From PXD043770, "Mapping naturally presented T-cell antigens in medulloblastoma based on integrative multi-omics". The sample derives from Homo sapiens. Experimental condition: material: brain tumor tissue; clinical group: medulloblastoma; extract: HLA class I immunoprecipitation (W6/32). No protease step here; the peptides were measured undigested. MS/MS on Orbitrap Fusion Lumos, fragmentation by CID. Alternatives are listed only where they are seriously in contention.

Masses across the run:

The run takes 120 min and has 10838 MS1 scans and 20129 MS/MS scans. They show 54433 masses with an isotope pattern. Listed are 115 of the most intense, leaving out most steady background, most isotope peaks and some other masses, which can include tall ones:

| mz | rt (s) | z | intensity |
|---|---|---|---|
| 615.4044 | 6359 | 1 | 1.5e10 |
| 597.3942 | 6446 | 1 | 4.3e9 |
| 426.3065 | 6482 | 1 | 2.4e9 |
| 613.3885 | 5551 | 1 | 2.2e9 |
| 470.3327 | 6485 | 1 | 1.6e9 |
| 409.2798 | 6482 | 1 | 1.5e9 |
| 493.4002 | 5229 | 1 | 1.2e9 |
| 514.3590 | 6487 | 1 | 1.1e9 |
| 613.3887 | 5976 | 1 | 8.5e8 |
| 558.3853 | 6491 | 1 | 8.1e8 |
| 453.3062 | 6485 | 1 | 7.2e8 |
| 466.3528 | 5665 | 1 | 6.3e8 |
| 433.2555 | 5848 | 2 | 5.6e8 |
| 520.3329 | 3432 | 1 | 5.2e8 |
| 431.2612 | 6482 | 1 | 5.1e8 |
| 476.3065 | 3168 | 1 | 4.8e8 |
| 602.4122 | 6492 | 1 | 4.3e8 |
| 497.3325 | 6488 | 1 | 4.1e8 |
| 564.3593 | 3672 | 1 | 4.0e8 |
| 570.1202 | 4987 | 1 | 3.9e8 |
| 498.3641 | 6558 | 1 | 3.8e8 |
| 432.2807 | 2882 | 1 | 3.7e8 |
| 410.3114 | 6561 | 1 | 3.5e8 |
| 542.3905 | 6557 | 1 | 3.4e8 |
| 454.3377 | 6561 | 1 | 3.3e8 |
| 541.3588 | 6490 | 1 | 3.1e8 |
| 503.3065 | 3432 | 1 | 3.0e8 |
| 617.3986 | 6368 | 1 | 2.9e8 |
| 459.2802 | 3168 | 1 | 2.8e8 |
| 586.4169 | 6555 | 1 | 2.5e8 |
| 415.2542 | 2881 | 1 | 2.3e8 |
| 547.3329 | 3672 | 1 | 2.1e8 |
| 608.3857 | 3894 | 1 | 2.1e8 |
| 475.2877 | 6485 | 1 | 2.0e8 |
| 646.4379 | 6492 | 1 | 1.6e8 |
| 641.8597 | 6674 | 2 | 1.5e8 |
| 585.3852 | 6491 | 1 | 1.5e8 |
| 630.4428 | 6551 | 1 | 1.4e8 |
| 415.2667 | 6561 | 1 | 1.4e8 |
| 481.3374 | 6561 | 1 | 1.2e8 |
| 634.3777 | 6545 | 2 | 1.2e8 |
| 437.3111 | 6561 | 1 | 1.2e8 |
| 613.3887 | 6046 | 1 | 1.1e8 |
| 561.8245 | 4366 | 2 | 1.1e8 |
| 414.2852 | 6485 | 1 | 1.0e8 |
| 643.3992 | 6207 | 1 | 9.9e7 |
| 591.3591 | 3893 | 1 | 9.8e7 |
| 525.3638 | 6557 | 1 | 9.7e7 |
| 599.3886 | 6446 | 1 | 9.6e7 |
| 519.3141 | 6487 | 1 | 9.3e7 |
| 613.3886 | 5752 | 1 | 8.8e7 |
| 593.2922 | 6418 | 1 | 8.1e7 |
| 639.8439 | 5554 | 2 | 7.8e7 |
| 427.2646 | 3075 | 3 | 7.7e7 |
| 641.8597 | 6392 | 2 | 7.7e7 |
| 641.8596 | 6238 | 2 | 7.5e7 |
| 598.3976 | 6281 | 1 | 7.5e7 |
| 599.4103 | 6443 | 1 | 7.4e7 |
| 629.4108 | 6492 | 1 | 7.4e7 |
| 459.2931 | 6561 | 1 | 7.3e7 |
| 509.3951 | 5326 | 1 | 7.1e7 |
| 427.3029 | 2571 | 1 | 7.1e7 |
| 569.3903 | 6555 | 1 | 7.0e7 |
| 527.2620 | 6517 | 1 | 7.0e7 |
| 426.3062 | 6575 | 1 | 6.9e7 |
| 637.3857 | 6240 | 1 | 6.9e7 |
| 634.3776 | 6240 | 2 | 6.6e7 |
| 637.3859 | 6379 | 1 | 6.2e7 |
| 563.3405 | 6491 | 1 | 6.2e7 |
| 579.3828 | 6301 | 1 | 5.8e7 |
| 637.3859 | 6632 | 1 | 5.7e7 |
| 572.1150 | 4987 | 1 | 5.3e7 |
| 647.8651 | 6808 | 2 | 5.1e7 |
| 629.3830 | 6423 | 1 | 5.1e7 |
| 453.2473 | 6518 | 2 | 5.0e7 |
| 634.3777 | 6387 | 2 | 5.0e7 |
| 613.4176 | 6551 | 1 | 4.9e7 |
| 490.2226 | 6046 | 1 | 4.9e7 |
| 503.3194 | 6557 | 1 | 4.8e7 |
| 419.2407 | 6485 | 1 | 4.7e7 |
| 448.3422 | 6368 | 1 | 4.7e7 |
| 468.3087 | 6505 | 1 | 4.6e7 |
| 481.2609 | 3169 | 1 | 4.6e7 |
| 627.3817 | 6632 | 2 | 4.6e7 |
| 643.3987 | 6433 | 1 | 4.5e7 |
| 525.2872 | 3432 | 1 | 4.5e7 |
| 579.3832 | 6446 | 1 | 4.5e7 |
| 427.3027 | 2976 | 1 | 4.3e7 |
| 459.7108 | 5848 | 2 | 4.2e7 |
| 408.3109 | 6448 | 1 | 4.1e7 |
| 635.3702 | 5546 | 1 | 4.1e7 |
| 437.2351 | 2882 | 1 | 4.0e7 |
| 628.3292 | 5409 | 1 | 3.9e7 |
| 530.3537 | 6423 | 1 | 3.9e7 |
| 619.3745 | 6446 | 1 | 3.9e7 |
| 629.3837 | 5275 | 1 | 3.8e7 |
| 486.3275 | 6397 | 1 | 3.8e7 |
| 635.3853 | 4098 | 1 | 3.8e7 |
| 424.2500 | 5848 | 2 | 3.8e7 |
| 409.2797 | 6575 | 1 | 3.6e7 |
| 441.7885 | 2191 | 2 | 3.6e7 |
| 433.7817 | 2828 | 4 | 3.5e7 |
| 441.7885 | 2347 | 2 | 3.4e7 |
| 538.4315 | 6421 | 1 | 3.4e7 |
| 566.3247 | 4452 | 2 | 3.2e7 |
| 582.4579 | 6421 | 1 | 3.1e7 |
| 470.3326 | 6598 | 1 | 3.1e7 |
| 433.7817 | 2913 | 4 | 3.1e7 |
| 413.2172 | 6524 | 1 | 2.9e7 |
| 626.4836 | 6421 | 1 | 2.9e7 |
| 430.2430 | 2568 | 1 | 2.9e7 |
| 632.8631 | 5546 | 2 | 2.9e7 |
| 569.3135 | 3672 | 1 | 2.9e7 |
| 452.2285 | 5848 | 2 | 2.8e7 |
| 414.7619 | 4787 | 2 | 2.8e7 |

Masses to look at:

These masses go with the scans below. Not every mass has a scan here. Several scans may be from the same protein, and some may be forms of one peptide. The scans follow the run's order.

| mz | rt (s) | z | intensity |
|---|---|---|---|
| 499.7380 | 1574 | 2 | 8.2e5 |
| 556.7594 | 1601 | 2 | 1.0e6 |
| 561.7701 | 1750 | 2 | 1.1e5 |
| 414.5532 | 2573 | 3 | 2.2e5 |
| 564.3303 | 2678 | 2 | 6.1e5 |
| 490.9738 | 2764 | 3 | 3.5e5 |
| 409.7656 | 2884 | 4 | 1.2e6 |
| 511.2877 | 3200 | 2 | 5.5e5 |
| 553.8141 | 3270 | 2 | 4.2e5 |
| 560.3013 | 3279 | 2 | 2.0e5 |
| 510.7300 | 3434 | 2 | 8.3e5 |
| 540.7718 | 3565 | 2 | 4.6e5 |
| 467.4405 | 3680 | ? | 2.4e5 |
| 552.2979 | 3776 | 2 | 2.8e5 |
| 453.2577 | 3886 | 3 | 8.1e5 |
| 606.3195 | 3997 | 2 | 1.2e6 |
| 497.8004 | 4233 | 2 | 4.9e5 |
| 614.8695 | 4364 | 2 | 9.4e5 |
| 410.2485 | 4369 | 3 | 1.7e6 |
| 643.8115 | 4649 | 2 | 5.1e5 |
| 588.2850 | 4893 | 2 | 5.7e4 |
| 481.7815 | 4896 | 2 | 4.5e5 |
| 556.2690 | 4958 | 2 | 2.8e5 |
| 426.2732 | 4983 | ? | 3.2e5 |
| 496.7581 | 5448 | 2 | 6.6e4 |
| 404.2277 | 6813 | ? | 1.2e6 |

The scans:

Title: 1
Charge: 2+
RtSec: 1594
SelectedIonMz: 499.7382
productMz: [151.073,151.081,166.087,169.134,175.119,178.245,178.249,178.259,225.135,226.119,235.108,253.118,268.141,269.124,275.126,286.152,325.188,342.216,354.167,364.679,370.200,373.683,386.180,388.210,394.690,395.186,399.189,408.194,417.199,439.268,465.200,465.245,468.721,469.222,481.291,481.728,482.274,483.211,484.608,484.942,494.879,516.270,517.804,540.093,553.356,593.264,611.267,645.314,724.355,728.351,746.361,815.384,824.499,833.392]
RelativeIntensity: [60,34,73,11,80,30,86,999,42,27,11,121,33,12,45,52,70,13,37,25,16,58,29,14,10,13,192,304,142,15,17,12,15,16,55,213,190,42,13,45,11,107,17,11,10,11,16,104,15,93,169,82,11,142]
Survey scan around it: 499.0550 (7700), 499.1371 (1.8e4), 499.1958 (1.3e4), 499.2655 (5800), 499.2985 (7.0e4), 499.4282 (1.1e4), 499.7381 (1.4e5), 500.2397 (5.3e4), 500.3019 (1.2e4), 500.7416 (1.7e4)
Matched peaks:
| m/z | ion |
|---|---|
| 166.087 | y1 |
| 235.108 | y2-H2O |
| 253.118 | y2 |
| 275.126 | b2 |
| 354.167 | y3 |
| 364.679 | b6-H2O²⁺ |
| 370.200 | b3-H2O |
| 373.683 | b6²⁺ |
| 388.210 | b3 |
| 408.194 | b7-H2O²⁺ |
| 417.199 | b7²⁺ |
| 465.200 | y4-H2O |
| 483.211 | y4 |
| 516.270 | b4 |
| 593.264 | y5-H2O |
| 611.267 | y5 |
| 645.314 | b5 |
| 724.355 | y6 |
| 728.351 | b6-H2O |
| 746.361 | b6 |
| 815.384 | b7-H2O |
| 833.392 | b7 |
Proposed sequence: HHLQETSF (confidence 0.99)

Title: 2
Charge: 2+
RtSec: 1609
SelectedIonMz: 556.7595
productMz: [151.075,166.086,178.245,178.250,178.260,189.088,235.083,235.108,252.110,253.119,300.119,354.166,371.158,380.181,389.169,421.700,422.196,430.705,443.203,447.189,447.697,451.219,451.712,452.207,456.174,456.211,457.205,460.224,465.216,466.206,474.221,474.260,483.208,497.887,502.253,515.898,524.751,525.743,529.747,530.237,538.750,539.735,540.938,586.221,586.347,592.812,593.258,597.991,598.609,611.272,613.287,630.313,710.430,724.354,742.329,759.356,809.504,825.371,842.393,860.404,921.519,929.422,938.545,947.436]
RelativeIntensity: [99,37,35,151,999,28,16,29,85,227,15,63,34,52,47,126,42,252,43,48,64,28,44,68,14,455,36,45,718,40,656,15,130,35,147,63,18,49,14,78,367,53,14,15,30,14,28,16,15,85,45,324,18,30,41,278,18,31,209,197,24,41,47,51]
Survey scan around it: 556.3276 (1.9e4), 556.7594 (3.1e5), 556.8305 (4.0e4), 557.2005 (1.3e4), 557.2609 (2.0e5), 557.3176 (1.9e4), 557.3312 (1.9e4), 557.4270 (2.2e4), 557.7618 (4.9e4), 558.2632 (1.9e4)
Against scan 1, this peptide measures about 114.04 Da heavier. Shared peaks include that scan's y1, y2, y3, y4, y5 and y6. Moved by the same mass: that scan's b2 to 389.169 (b3 here), b3 to 502.253 (b4 here), b4 to 630.313 (b5 here), b5 to 759.356 (b6 here), b6 to 860.404 (b7 here).
Matched peaks:
| m/z | ion |
|---|---|
| 166.086 | y1 |
| 189.088 | internal-TS |
| 235.083 | b2-NH3 |
| 235.108 | y2-H2O |
| 252.110 | b2 |
| 253.119 | y2 |
| 354.166 | y3 |
| 371.158 | b3-H2O |
| 380.181 | b6²⁺ |
| 389.169 | b3 |
| 421.700 | b7-H2O²⁺ |
| 422.196 | b7-NH3²⁺ |
| 430.705 | b7²⁺ |
| 465.216 | b8-H2O²⁺ |
| 474.221 | b8²⁺ |
| 474.260 | a4 |
| 483.208 | y4 |
| 502.253 | b4 |
| 593.258 | y5-H2O |
| 611.272 | y5 |
| 613.287 | b5-NH3 |
| 630.313 | b5 |
| 724.354 | y6 |
| 742.329 | b6-NH3 |
| 759.356 | b6 |
| 842.393 | b7-H2O |
| 860.404 | b7 |
| 929.422 | b8-H2O |
| 947.436 | b8 |
Proposed sequence: NHHLQETSF (confidence 0.99)

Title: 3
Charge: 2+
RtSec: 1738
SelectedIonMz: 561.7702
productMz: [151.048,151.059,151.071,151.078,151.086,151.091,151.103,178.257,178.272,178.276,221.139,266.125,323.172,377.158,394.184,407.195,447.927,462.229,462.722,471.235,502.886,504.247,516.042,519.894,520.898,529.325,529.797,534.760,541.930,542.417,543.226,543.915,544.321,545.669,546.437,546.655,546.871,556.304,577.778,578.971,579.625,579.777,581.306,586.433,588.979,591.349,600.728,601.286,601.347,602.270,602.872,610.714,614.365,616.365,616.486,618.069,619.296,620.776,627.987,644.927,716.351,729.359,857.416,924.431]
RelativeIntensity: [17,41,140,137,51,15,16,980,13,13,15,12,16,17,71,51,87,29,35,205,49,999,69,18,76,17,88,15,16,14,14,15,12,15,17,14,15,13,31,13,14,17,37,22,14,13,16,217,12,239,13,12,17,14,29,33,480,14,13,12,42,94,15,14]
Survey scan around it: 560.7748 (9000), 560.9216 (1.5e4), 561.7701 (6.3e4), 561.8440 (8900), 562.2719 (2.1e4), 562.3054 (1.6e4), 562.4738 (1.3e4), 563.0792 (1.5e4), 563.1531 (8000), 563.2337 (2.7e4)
Matched peaks:
| m/z | ion |
|---|---|
| 266.125 | b2 |
| 323.172 | internal-PQP |
| 377.158 | b3-NH3 |
| 394.184 | b3 |
| 407.195 | y3 |
| 462.229 | b8-H2O²⁺ |
| 462.722 | b8-NH3²⁺ |
| 471.235 | b8²⁺ |
| 504.247 | y4 |
| 601.286 | b5-H2O |
| 602.270 | b5-NH3 |
| 619.296 | b5 |
| 716.351 | b6 |
| 729.359 | y6 |
| 857.416 | y7 |
| 924.431 | b8-NH3 |
Proposed sequence: QHQPQPPQY (confidence 0.99)

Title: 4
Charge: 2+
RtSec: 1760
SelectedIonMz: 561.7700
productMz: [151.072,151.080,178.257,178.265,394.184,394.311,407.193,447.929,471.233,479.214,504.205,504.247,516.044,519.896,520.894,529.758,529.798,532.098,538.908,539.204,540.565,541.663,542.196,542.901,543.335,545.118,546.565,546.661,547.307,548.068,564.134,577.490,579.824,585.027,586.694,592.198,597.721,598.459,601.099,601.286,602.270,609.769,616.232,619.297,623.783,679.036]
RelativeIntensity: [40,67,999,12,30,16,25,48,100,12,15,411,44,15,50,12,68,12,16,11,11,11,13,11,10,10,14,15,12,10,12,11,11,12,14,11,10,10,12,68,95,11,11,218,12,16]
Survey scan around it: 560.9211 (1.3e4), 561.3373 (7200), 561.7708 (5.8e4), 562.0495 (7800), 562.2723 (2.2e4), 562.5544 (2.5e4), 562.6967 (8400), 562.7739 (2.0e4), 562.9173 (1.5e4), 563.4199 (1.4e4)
Same precursor as scan 3 and at about the same time. The peaks in common include that scan's b3, b5, b8²⁺, y3 and y4.
Matched peaks:
| m/z | ion |
|---|---|
| 394.184 | b3 |
| 407.193 | y3 |
| 471.233 | b8²⁺ |
| 504.247 | y4 |
| 601.286 | b5-H2O |
| 602.270 | b5-NH3 |
| 619.297 | b5 |
Proposed sequence: QHQPQPPQY (confidence 0.99)

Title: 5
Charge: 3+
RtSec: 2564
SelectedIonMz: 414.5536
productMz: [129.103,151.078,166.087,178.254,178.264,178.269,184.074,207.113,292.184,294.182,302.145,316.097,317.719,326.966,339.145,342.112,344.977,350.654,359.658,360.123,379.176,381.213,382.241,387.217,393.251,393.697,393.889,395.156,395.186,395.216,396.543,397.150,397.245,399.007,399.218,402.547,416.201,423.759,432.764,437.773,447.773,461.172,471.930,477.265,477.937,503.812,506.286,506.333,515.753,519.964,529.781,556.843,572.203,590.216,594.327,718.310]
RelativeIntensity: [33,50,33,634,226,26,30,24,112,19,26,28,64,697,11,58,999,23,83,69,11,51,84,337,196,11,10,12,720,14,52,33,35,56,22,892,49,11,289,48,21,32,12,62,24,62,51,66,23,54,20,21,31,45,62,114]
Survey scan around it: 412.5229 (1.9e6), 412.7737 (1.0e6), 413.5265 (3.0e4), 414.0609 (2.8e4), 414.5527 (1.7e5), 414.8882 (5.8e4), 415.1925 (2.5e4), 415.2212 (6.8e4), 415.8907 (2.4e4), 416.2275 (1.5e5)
Matched peaks:
| m/z | ion |
|---|---|
| 166.087 | y1 |
| 294.182 | y2 |
| 317.719 | y5²⁺ |
| 359.658 | b6-H2O²⁺ |
| 360.123 | b3-H2O |
| 382.241 | y6²⁺ |
| 393.251 | y3 |
| 416.201 | b7-H2O²⁺ |
| 423.759 | y7-H2O²⁺ |
| 432.764 | y7²⁺ |
| 461.172 | b4-H2O |
| 506.286 | y8²⁺ |
| 506.333 | y4 |
| 529.781 | b9-H2O²⁺ |
| 590.216 | b5-H2O |
| 718.310 | b6-H2O |
Proposed sequence: ETM[Oxidation]TEKLVKF (confidence 0.99)

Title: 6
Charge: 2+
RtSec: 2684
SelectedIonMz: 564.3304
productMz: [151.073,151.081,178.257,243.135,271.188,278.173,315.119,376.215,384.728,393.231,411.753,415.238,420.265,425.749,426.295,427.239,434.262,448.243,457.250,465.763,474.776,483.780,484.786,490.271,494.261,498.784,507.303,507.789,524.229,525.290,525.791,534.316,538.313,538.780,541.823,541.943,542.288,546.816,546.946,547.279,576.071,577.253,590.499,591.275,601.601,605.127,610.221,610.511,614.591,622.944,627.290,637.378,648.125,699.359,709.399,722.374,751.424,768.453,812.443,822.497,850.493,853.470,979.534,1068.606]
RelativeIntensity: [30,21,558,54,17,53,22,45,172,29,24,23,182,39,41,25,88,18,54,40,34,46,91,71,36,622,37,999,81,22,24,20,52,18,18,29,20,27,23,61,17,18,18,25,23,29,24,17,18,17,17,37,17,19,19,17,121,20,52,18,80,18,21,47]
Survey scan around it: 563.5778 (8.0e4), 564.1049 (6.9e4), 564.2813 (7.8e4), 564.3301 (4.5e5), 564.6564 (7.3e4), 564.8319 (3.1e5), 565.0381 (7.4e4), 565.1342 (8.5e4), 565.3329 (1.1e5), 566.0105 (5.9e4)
Matched peaks: none made
Proposed sequence: not identified

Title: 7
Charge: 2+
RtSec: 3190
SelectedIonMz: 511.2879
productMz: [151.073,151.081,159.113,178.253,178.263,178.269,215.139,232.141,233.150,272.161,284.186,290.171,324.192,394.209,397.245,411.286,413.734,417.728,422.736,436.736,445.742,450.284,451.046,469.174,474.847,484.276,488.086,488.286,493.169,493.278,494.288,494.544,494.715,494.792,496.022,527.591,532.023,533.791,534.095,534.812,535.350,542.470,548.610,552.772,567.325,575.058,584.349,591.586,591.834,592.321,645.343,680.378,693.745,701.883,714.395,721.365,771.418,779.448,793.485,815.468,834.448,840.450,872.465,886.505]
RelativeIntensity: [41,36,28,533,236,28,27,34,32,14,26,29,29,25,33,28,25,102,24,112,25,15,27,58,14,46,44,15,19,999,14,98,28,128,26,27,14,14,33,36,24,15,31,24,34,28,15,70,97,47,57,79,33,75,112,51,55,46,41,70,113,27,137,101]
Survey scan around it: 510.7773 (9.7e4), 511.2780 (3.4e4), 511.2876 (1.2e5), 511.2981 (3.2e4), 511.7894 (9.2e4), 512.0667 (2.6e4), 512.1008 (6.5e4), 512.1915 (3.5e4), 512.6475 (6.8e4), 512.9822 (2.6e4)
Matched peaks:
| m/z | ion |
|---|---|
| 215.139 | a2 |
| 233.150 | y2 |
| 272.161 | y3-H2O |
| 290.171 | y3 |
| 324.192 | b3-H2O |
| 436.736 | b8-H2O²⁺ |
| 445.742 | b8²⁺ |
| 567.325 | b5-H2O |
| 680.378 | y6 |
| 714.395 | b6-H2O |
| 771.418 | b7-H2O |
| 779.448 | y7 |
| 872.465 | b8-H2O |
Proposed sequence: EIVRSFGTL (confidence 0.99)

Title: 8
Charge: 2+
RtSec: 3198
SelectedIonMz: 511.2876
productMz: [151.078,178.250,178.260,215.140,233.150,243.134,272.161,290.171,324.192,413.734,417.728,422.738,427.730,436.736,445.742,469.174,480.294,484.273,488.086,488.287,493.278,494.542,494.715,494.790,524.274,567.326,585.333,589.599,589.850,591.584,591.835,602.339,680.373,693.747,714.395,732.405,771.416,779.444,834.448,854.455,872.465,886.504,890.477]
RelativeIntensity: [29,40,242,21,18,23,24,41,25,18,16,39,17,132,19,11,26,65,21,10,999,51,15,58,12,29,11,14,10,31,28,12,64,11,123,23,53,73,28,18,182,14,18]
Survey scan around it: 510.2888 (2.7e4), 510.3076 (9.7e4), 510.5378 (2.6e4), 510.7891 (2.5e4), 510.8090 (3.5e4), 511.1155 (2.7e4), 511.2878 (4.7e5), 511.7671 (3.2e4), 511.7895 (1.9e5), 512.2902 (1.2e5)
Same precursor as scan 7 and at about the same time. The peaks in common include scan 7's b8²⁺, y2, y3, y6 and y7.
Matched peaks:
| m/z | ion |
|---|---|
| 215.140 | a2 |
| 233.150 | y2 |
| 243.134 | b2 |
| 272.161 | y3-H2O |
| 290.171 | y3 |
| 324.192 | b3-H2O |
| 436.736 | b8-H2O²⁺ |
| 445.742 | b8²⁺ |
| 480.294 | b4-H2O |
| 524.274 | y5 |
| 567.326 | b5-H2O |
| 585.333 | b5 |
| 680.373 | y6 |
| 714.395 | b6-H2O |
| 732.405 | b6 |
| 771.416 | b7-H2O |
| 779.444 | y7 |
| 872.465 | b8-H2O |
| 890.477 | b8 |
Proposed sequence: EIVRSFGTL (confidence 0.99)

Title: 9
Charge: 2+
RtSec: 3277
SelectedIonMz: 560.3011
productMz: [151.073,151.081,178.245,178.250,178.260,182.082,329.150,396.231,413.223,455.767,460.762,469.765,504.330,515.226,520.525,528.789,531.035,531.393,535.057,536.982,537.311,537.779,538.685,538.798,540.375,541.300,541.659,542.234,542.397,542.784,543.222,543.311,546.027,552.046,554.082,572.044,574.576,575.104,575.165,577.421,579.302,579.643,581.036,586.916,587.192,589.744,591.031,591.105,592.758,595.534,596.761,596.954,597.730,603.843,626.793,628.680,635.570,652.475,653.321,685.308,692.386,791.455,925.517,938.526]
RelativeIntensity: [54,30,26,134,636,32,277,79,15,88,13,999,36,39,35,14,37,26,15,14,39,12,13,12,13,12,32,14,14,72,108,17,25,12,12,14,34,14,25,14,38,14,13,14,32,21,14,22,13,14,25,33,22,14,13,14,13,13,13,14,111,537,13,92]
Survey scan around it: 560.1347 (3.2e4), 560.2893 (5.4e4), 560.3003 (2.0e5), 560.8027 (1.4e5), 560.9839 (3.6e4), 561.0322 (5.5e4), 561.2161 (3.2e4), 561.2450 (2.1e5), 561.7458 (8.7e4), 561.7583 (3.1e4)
Matched peaks:
| m/z | ion |
|---|---|
| 182.082 | y1 |
| 329.150 | y2 |
| 396.231 | b7²⁺ |
| 460.762 | b8-H2O²⁺ |
| 469.765 | b8²⁺ |
| 541.300 | y4 |
| 579.302 | b5 |
| 692.386 | b6 |
| 791.455 | b7 |
| 925.517 | y7 |
| 938.526 | b8 |
Proposed sequence: GHRLDIVFY (confidence 0.99)

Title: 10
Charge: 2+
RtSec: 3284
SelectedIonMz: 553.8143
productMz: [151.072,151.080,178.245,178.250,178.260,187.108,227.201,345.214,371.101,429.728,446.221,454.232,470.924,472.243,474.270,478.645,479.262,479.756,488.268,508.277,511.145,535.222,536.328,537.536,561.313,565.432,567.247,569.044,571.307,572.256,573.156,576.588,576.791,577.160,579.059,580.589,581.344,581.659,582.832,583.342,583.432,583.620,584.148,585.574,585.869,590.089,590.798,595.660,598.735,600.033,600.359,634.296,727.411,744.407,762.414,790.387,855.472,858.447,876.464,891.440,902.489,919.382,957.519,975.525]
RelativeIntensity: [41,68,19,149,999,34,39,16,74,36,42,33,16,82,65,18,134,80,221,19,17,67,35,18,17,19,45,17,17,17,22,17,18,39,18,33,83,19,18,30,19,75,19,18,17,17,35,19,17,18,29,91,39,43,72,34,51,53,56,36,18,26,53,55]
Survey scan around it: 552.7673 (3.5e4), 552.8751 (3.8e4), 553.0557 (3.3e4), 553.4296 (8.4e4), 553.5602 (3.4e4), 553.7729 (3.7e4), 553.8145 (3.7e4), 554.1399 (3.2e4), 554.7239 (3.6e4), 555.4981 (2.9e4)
Matched peaks:
| m/z | ion |
|---|---|
| 345.214 | y3 |
| 429.728 | b7-H2O²⁺ |
| 479.262 | b8-H2O²⁺ |
| 479.756 | b8-NH3²⁺ |
| 488.268 | b8²⁺ |
| 508.277 | y4 |
| 581.344 | b5-H2O |
| 744.407 | b6-H2O |
| 762.414 | b6 |
| 858.447 | b7-H2O |
| 876.464 | b7 |
| 957.519 | b8-H2O |
| 975.525 | b8 |
Proposed sequence: EVTRIYNVI (confidence 0.90)

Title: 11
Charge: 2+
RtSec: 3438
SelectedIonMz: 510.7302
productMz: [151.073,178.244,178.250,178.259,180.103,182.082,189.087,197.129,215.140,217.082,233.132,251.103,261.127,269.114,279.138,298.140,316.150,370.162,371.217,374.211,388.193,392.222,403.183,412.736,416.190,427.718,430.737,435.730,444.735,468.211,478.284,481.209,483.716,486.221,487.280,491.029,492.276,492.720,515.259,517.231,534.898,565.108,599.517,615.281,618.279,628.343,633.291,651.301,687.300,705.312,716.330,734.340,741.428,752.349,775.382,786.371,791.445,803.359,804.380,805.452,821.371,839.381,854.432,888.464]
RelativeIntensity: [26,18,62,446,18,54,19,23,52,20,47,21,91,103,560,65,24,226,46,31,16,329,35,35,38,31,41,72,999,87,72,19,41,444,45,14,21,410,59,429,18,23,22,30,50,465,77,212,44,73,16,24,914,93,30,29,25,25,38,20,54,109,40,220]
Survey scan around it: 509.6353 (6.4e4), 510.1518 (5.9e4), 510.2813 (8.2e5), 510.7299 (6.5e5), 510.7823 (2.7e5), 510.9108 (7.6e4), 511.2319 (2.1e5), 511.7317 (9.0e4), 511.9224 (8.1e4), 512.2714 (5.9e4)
Matched peaks:
| m/z | ion |
|---|---|
| 182.082 | y1 |
| 189.087 | a2 |
| 217.082 | b2 |
| 251.103 | y2-H2O |
| 269.114 | y2 |
| 298.140 | b3-H2O |
| 316.150 | b3 |
| 370.162 | y3 |
| 403.183 | b4 |
| 486.221 | b5-H2O |
| 517.231 | y4 |
| 618.279 | y5 |
| 633.291 | b6-H2O |
| 651.301 | b6 |
| 687.300 | y6-H2O |
| 705.312 | y6 |
| 734.340 | b7-H2O |
| 752.349 | b7 |
| 786.371 | y7-H2O |
| 804.380 | y7 |
| 821.371 | b8-H2O |
| 839.381 | b8 |
Proposed sequence: DTVSTFTSY (confidence 0.99)

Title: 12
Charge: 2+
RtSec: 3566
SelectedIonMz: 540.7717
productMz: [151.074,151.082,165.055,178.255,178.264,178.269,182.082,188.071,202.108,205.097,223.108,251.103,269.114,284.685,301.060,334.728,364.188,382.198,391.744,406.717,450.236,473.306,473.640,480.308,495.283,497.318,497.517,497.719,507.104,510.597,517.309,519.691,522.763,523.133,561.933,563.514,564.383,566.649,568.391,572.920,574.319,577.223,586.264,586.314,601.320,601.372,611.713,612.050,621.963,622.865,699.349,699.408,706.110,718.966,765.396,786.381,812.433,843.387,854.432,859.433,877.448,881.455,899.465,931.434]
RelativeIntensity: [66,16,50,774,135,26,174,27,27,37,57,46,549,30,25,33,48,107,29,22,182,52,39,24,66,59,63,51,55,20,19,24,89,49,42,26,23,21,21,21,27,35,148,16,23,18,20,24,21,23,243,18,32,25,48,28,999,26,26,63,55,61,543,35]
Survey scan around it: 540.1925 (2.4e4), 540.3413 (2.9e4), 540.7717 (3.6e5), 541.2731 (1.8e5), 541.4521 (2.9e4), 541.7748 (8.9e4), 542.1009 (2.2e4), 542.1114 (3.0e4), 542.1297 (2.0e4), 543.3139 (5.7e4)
Matched peaks:
| m/z | ion |
|---|---|
| 182.082 | y1 |
| 251.103 | y2-H2O |
| 269.114 | y2 |
| 364.188 | y3-H2O |
| 382.198 | y3 |
| 406.717 | b7²⁺ |
| 450.236 | b8²⁺ |
| 495.283 | y4 |
| 586.264 | b5 |
| 699.349 | b6 |
| 812.433 | b7 |
| 854.432 | y7-H2O |
| 881.455 | b8-H2O |
| 899.465 | b8 |
Proposed sequence: AHYDVLLSY (confidence 0.99)

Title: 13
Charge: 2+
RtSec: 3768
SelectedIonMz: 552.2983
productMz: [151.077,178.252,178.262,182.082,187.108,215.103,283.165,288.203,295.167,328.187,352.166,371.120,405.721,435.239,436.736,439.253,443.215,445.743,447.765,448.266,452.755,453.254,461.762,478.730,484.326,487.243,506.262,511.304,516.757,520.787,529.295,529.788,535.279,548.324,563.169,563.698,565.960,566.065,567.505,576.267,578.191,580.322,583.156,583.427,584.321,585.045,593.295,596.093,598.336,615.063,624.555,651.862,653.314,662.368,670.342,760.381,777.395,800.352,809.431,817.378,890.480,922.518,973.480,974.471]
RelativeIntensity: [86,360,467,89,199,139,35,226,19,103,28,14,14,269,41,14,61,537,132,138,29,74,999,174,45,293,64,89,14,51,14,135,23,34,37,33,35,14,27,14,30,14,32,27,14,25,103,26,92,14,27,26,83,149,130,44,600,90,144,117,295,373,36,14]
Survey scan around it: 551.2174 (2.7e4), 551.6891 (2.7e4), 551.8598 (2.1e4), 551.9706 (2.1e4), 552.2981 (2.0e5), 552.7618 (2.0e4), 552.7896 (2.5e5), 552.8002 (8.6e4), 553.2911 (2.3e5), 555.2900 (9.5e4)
Matched peaks:
| m/z | ion |
|---|---|
| 182.082 | y1 |
| 295.167 | y2 |
| 452.755 | b8-H2O²⁺ |
| 453.254 | b8-NH3²⁺ |
| 461.762 | b8²⁺ |
| 487.243 | y8-NH3²⁺ |
| 506.262 | y4 |
| 511.304 | b4 |
| 576.267 | y5-NH3 |
| 580.322 | b5-H2O |
| 593.295 | y5 |
| 598.336 | b5 |
| 809.431 | b7 |
| 922.518 | b8 |
| 973.480 | y8-NH3 |
Proposed sequence: IHFISPNIY (confidence 0.99)
Looks chimeric with: DVIDNIM[Oxidation]RL, charge 2, m/z 552.79; its peaks: b2 215.103, y2 288.203, b3 328.187, y3 435.239, b4 443.215, y4 548.324, y5 662.368, b6 670.342, y6 777.395, b7 817.378, y7 890.480

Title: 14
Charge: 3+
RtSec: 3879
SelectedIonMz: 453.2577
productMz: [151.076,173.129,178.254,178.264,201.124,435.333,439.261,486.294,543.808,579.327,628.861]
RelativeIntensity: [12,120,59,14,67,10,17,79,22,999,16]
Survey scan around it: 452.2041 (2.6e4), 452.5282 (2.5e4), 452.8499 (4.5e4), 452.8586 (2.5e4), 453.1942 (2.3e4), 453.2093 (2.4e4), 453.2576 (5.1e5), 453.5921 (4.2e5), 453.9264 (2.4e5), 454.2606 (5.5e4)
Matched peaks:
| m/z | ion |
|---|---|
| 173.129 | a2 |
| 201.124 | b2 |
| 486.294 | y7²⁺ |
| 543.808 | y8²⁺ |
| 579.327 | y9²⁺ |
| 628.861 | y10²⁺ |
Proposed sequence: TVADDRLLRIW (confidence 0.90)

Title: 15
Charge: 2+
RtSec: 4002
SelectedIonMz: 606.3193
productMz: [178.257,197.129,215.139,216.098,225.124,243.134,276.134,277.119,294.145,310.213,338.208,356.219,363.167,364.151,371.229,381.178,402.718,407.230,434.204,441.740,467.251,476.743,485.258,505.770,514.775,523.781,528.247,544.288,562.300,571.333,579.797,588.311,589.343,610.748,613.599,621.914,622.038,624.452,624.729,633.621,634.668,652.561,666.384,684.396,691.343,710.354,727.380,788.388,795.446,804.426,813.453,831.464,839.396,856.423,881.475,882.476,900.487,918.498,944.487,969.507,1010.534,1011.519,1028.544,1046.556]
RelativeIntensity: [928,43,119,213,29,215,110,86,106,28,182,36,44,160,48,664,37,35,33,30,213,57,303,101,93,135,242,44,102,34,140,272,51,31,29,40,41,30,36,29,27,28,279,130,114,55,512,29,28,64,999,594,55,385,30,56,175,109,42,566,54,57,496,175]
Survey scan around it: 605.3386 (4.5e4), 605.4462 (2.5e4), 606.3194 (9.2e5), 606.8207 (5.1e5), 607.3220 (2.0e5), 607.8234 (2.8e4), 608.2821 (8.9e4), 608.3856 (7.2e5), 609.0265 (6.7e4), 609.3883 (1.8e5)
Matched peaks:
| m/z | ion |
|---|---|
| 215.139 | a2 |
| 216.098 | internal-SQ |
| 225.124 | b2-H2O |
| 243.134 | b2 |
| 276.134 | y2-H2O |
| 277.119 | y2-NH3 |
| 294.145 | y2 |
| 338.208 | b3-H2O |
| 356.219 | b3 |
| 363.167 | y3-H2O |
| 364.151 | y3-NH3 |
| 371.229 | internal-LEK |
| 381.178 | y3 |
| 407.230 | b7-H2O²⁺ |
| 434.204 | internal-AFSQ |
| 467.251 | b4-H2O |
| 476.743 | y8-NH3²⁺ |
| 485.258 | b4 |
| 514.775 | b9-H2O²⁺ |
| 523.781 | b9²⁺ |
| 528.247 | y4 |
| 666.384 | b6-H2O |
| 684.396 | b6 |
| 710.354 | y6-NH3 |
| 727.380 | y6 |
| 813.453 | b7-H2O |
| 831.464 | b7 |
| 839.396 | y7-NH3 |
| 856.423 | y7 |
| 900.487 | b8-H2O |
| 918.498 | b8 |
| 969.507 | y8 |
| 1028.544 | b9-H2O |
| 1046.556 | b9 |
Proposed sequence: EILEKAFSQF (confidence 0.99)

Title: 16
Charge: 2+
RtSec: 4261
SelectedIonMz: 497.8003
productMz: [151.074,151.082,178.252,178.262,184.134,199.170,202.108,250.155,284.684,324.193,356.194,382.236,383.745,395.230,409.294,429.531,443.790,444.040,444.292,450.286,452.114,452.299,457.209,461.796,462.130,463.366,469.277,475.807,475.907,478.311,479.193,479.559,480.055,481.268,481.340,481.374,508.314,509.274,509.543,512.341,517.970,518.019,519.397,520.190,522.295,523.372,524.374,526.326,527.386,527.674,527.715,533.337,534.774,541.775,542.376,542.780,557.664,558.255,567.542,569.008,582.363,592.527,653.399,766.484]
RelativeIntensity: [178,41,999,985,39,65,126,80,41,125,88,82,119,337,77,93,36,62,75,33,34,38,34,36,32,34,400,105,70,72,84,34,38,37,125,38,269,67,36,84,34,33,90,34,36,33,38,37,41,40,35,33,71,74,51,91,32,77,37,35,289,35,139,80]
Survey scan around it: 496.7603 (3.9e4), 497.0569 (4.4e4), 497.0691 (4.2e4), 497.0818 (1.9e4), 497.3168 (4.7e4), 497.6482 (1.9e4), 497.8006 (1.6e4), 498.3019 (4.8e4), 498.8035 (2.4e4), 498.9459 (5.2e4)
Matched peaks:
| m/z | ion |
|---|---|
| 324.193 | b3-H2O |
| 356.194 | y3 |
| 383.745 | y7²⁺ |
| 395.230 | b4-H2O |
| 469.277 | y4 |
| 508.314 | b5-H2O |
| 526.326 | b5 |
| 582.363 | y5 |
| 653.399 | y6 |
| 766.484 | y7 |
Proposed sequence: EVIALLHSL (confidence 0.99)

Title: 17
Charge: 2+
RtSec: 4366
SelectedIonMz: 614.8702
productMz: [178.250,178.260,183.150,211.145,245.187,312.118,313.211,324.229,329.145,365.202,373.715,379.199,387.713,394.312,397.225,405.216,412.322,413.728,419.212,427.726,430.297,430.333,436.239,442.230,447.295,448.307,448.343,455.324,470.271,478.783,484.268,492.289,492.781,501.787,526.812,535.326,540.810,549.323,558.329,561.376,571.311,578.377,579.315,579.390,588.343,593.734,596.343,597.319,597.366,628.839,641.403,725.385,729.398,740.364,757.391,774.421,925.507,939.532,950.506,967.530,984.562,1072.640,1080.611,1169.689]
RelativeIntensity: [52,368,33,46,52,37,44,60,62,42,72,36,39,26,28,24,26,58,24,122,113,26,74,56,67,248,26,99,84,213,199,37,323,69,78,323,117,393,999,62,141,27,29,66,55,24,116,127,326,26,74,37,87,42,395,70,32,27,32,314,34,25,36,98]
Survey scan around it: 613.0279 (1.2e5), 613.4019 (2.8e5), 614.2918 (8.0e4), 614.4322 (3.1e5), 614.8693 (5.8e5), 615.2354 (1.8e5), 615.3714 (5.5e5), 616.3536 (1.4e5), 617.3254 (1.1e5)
Matched peaks:
| m/z | ion |
|---|---|
| 245.187 | y2 |
| 313.211 | b2 |
| 324.229 | internal-PLL |
| 379.199 | b5-NH3²⁺ |
| 387.713 | b5²⁺ |
| 397.225 | internal-WPL |
| 427.726 | b6-NH3²⁺ |
| 436.239 | b6²⁺ |
| 455.324 | y4 |
| 484.268 | b7-NH3²⁺ |
| 492.781 | b7²⁺ |
| 540.810 | b8-NH3²⁺ |
| 549.323 | b8²⁺ |
| 571.311 | b4-NH3 |
| 588.343 | b4 |
| 641.403 | y5 |
| 757.391 | b5-NH3 |
| 774.421 | b5 |
| 967.530 | b7-NH3 |
| 984.562 | b7 |
| 1072.640 | y8 |
| 1080.611 | b8-NH3 |
Proposed sequence: RRFQWPLLL (confidence 0.99)

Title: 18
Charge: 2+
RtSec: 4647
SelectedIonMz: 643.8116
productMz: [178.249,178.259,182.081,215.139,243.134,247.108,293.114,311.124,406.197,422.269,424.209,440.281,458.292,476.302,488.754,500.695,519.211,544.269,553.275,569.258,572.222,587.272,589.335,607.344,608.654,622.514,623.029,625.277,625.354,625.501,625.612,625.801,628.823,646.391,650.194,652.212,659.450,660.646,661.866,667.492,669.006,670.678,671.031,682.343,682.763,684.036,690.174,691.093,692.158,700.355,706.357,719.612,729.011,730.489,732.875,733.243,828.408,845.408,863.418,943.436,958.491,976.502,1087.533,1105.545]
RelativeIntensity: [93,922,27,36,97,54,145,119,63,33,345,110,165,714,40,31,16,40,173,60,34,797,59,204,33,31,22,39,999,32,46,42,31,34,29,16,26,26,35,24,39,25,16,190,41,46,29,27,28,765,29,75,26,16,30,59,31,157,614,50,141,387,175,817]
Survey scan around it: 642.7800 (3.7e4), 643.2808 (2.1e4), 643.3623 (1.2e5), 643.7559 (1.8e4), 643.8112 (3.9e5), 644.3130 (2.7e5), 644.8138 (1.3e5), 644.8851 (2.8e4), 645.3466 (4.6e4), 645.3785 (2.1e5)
Matched peaks:
| m/z | ion |
|---|---|
| 182.081 | y1 |
| 215.139 | internal-TI |
| 243.134 | internal-LE |
| 293.114 | y2-H2O |
| 311.124 | y2 |
| 406.197 | y3-H2O |
| 424.209 | y3 |
| 569.258 | b5-H2O |
| 587.272 | b5 |
| 682.343 | b6-H2O |
| 700.355 | b6 |
| 828.408 | y6 |
| 845.408 | b7-H2O |
| 863.418 | b7 |
| 943.436 | y7 |
| 958.491 | b8-H2O |
| 976.502 | b8 |
| 1087.533 | b9-H2O |
| 1105.545 | b9 |
Proposed sequence: ETIDQLYLEY (confidence 0.99)

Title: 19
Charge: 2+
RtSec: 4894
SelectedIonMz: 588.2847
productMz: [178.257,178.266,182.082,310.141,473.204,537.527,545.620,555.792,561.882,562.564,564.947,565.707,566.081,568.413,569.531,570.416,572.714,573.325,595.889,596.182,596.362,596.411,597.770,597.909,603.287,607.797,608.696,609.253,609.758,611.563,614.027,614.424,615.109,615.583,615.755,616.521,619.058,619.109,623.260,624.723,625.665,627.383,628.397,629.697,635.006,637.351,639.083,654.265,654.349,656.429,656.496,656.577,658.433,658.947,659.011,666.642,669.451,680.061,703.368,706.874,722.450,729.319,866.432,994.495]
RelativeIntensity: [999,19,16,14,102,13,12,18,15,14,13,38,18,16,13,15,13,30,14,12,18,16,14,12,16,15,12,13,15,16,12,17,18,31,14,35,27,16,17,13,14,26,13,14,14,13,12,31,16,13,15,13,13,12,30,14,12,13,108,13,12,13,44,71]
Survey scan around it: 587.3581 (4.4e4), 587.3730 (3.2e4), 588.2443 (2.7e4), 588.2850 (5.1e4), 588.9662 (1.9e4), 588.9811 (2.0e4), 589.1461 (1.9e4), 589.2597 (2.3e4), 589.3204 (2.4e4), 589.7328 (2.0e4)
Matched peaks:
| m/z | ion |
|---|---|
| 182.082 | y1 |
| 310.141 | y2 |
| 473.204 | y3 |
| 703.368 | b6 |
| 866.432 | b7 |
| 994.495 | b8 |
Proposed sequence: EVVDFLYQY (confidence 0.90)

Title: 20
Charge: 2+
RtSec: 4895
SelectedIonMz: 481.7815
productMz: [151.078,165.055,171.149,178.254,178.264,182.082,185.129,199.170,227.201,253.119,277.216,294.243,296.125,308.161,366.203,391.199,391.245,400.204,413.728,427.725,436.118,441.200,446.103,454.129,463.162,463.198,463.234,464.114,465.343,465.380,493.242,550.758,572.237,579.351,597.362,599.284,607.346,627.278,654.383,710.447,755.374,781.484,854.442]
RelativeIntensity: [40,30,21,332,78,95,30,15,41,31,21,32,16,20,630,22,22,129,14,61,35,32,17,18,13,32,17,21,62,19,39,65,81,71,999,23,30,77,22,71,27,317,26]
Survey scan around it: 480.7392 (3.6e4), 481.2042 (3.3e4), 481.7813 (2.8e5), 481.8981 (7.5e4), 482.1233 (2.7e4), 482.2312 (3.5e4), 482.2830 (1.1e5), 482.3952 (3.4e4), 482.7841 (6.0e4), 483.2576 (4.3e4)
Matched peaks:
| m/z | ion |
|---|---|
| 182.082 | y1 |
| 185.129 | internal-IA |
| 253.119 | y2 |
| 366.203 | y3 |
| 579.351 | b6-H2O |
| 597.362 | b6 |
| 607.346 | y6 |
| 710.447 | b7 |
| 781.484 | b8 |
Proposed sequence: EIIAGILAY (confidence 0.99)

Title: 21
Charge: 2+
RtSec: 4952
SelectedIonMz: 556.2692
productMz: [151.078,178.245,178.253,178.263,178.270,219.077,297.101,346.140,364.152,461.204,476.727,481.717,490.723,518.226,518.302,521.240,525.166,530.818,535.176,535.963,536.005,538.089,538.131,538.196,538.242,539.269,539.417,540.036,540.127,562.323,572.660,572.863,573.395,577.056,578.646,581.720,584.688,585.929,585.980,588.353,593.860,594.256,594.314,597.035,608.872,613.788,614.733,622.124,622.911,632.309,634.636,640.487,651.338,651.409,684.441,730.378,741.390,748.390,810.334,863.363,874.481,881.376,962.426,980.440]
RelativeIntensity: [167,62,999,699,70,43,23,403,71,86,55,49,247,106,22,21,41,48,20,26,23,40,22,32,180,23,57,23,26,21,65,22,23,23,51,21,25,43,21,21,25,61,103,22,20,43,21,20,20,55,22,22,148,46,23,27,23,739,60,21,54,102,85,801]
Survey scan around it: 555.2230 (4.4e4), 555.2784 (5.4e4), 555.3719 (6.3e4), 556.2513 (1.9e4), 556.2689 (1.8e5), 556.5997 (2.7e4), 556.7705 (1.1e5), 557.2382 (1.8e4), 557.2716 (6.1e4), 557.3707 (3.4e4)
Matched peaks:
| m/z | ion |
|---|---|
| 346.140 | b3-H2O |
| 364.152 | b3 |
| 461.204 | b4 |
| 518.226 | b5 |
| 594.314 | y5 |
| 651.338 | y6 |
| 730.378 | y7-H2O |
| 748.390 | y7 |
| 962.426 | b9-H2O |
| 980.440 | b9 |
Proposed sequence: ESFPGIYDAL (confidence 0.75); alternatively ESFPGIYDAI (confidence 0.15)

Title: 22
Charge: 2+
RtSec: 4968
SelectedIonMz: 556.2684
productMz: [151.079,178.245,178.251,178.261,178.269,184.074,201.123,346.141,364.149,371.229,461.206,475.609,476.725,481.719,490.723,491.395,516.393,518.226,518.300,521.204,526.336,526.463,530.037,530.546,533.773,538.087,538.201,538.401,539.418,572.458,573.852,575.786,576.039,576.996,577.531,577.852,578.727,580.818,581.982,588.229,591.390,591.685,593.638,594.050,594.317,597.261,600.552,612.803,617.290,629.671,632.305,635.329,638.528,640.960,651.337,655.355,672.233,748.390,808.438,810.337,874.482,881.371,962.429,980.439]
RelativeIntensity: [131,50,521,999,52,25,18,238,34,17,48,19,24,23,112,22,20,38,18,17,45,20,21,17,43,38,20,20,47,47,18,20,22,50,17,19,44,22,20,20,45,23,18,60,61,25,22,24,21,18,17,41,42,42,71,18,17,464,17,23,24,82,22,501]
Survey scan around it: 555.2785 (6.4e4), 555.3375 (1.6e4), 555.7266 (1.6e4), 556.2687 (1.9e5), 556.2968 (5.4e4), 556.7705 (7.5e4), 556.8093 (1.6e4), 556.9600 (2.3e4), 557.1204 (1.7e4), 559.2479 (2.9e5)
Matched peaks:
| m/z | ion |
|---|---|
| 346.141 | b3-H2O |
| 364.149 | b3 |
| 461.206 | b4 |
| 518.226 | b5 |
| 594.317 | y5 |
| 651.337 | y6 |
| 748.390 | y7 |
| 962.429 | b9-H2O |
| 980.439 | b9 |
Proposed sequence: ESFPGIYDAL (confidence 0.75); alternatively ESFPGIYDAI (confidence 0.15)

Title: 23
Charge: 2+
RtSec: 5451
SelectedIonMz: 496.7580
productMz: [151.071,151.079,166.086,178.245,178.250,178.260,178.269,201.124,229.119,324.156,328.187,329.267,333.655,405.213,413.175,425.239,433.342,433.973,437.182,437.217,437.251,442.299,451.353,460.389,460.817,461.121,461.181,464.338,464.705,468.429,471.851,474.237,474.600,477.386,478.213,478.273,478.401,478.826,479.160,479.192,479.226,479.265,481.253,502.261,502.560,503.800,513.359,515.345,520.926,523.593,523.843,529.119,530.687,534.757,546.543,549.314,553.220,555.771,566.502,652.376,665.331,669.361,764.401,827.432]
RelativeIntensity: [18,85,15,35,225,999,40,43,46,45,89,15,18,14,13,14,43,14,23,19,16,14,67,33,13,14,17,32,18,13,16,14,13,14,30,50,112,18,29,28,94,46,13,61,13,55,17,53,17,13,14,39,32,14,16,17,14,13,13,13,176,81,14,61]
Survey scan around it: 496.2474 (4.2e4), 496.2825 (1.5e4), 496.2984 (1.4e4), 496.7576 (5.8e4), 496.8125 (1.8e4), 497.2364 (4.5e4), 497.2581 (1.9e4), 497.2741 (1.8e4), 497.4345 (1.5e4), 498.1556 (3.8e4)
Matched peaks:
| m/z | ion |
|---|---|
| 166.086 | y1 |
| 201.124 | a2 |
| 229.119 | b2 |
| 324.156 | y3 |
| 328.187 | b3 |
| 425.239 | b4 |
| 665.331 | y6 |
| 669.361 | b6 |
| 764.401 | y7 |
| 827.432 | b8 |
Proposed sequence: DIVPPFSAF (confidence 0.99)

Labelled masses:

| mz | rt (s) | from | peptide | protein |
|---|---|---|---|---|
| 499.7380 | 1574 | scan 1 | HHLQETSF | TPT1 (or a close relative) |
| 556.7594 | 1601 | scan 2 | NHHLQETSF | TPT1 (or a close relative) |
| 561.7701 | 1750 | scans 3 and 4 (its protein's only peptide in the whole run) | QHQPQPPQY | GRAP2 (rests on one peptide) |
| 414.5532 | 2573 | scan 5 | ETM[Oxidation]TEKLVKF | TCAF1 |
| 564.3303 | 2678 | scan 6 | unknown | - |
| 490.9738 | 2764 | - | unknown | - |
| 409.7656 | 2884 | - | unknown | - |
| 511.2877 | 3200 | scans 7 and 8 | EIVRSFGTL | FOLH1 |
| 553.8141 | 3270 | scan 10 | EVTRIYNVI | FOLH1 (or a close relative) |
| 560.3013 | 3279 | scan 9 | GHRLDIVFY | PSMD6 |
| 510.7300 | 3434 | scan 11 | DTVSTFTSY | PSMD6 |
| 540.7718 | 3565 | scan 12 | AHYDVLLSY | FOLH1 |
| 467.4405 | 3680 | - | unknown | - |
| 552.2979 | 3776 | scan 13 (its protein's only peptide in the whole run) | IHFISPNIY | PSMB7 (rests on one peptide) |
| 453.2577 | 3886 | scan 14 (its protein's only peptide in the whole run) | TVADDRLLRIW | WSB2 (rests on one peptide) |
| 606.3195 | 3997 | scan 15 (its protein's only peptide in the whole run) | EILEKAFSQF | SYNCRIP (rests on one peptide) |
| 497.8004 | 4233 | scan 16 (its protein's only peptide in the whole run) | EVIALLHSL | HECTD4 (rests on one peptide) |
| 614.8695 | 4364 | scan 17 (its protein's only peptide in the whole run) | RRFQWPLLL | CADM4 (rests on one peptide) |
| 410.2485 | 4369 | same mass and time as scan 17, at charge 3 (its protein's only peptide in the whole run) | RRFQWPLLL | CADM4 (rests on one peptide) |
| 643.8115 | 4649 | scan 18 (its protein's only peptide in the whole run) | ETIDQLYLEY | ACTN1 (rests on one peptide) |
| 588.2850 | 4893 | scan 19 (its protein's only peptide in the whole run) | EVVDFLYQY | JADE1 (rests on one peptide) |
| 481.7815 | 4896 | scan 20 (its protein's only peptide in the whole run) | EIIAGILAY | CD151 (rests on one peptide) |
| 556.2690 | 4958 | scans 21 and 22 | ESFPGIYDAL (I or L uncertain) | FOLH1 (or a close relative) |
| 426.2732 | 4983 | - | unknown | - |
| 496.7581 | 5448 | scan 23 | DIVPPFSAF | FOLH1 |
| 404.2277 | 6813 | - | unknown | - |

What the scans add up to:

- Scans 1 and 2: 2 peptides of Translationally-controlled tumor protein (TPT1, P13693). These scans cover residues 75-83 of its 172 residues. Each could also come from a close relative.
- Scans 7, 8, 10, 12, 21, 22 and 23: 5 peptides of Glutamate carboxypeptidase 2 (FOLH1, Q04609). These scans cover residues 111-119, 156-164, 351-359, 397-405 and 703-712 of its 750 residues. 2 of the peptides could also come from a close relative.
- Scans 9 and 11: 2 peptides of 26S proteasome non-ATPase regulatory subunit 6 (PSMD6, Q15008). These scans cover residues 135-143 and 203-211 of its 389 residues.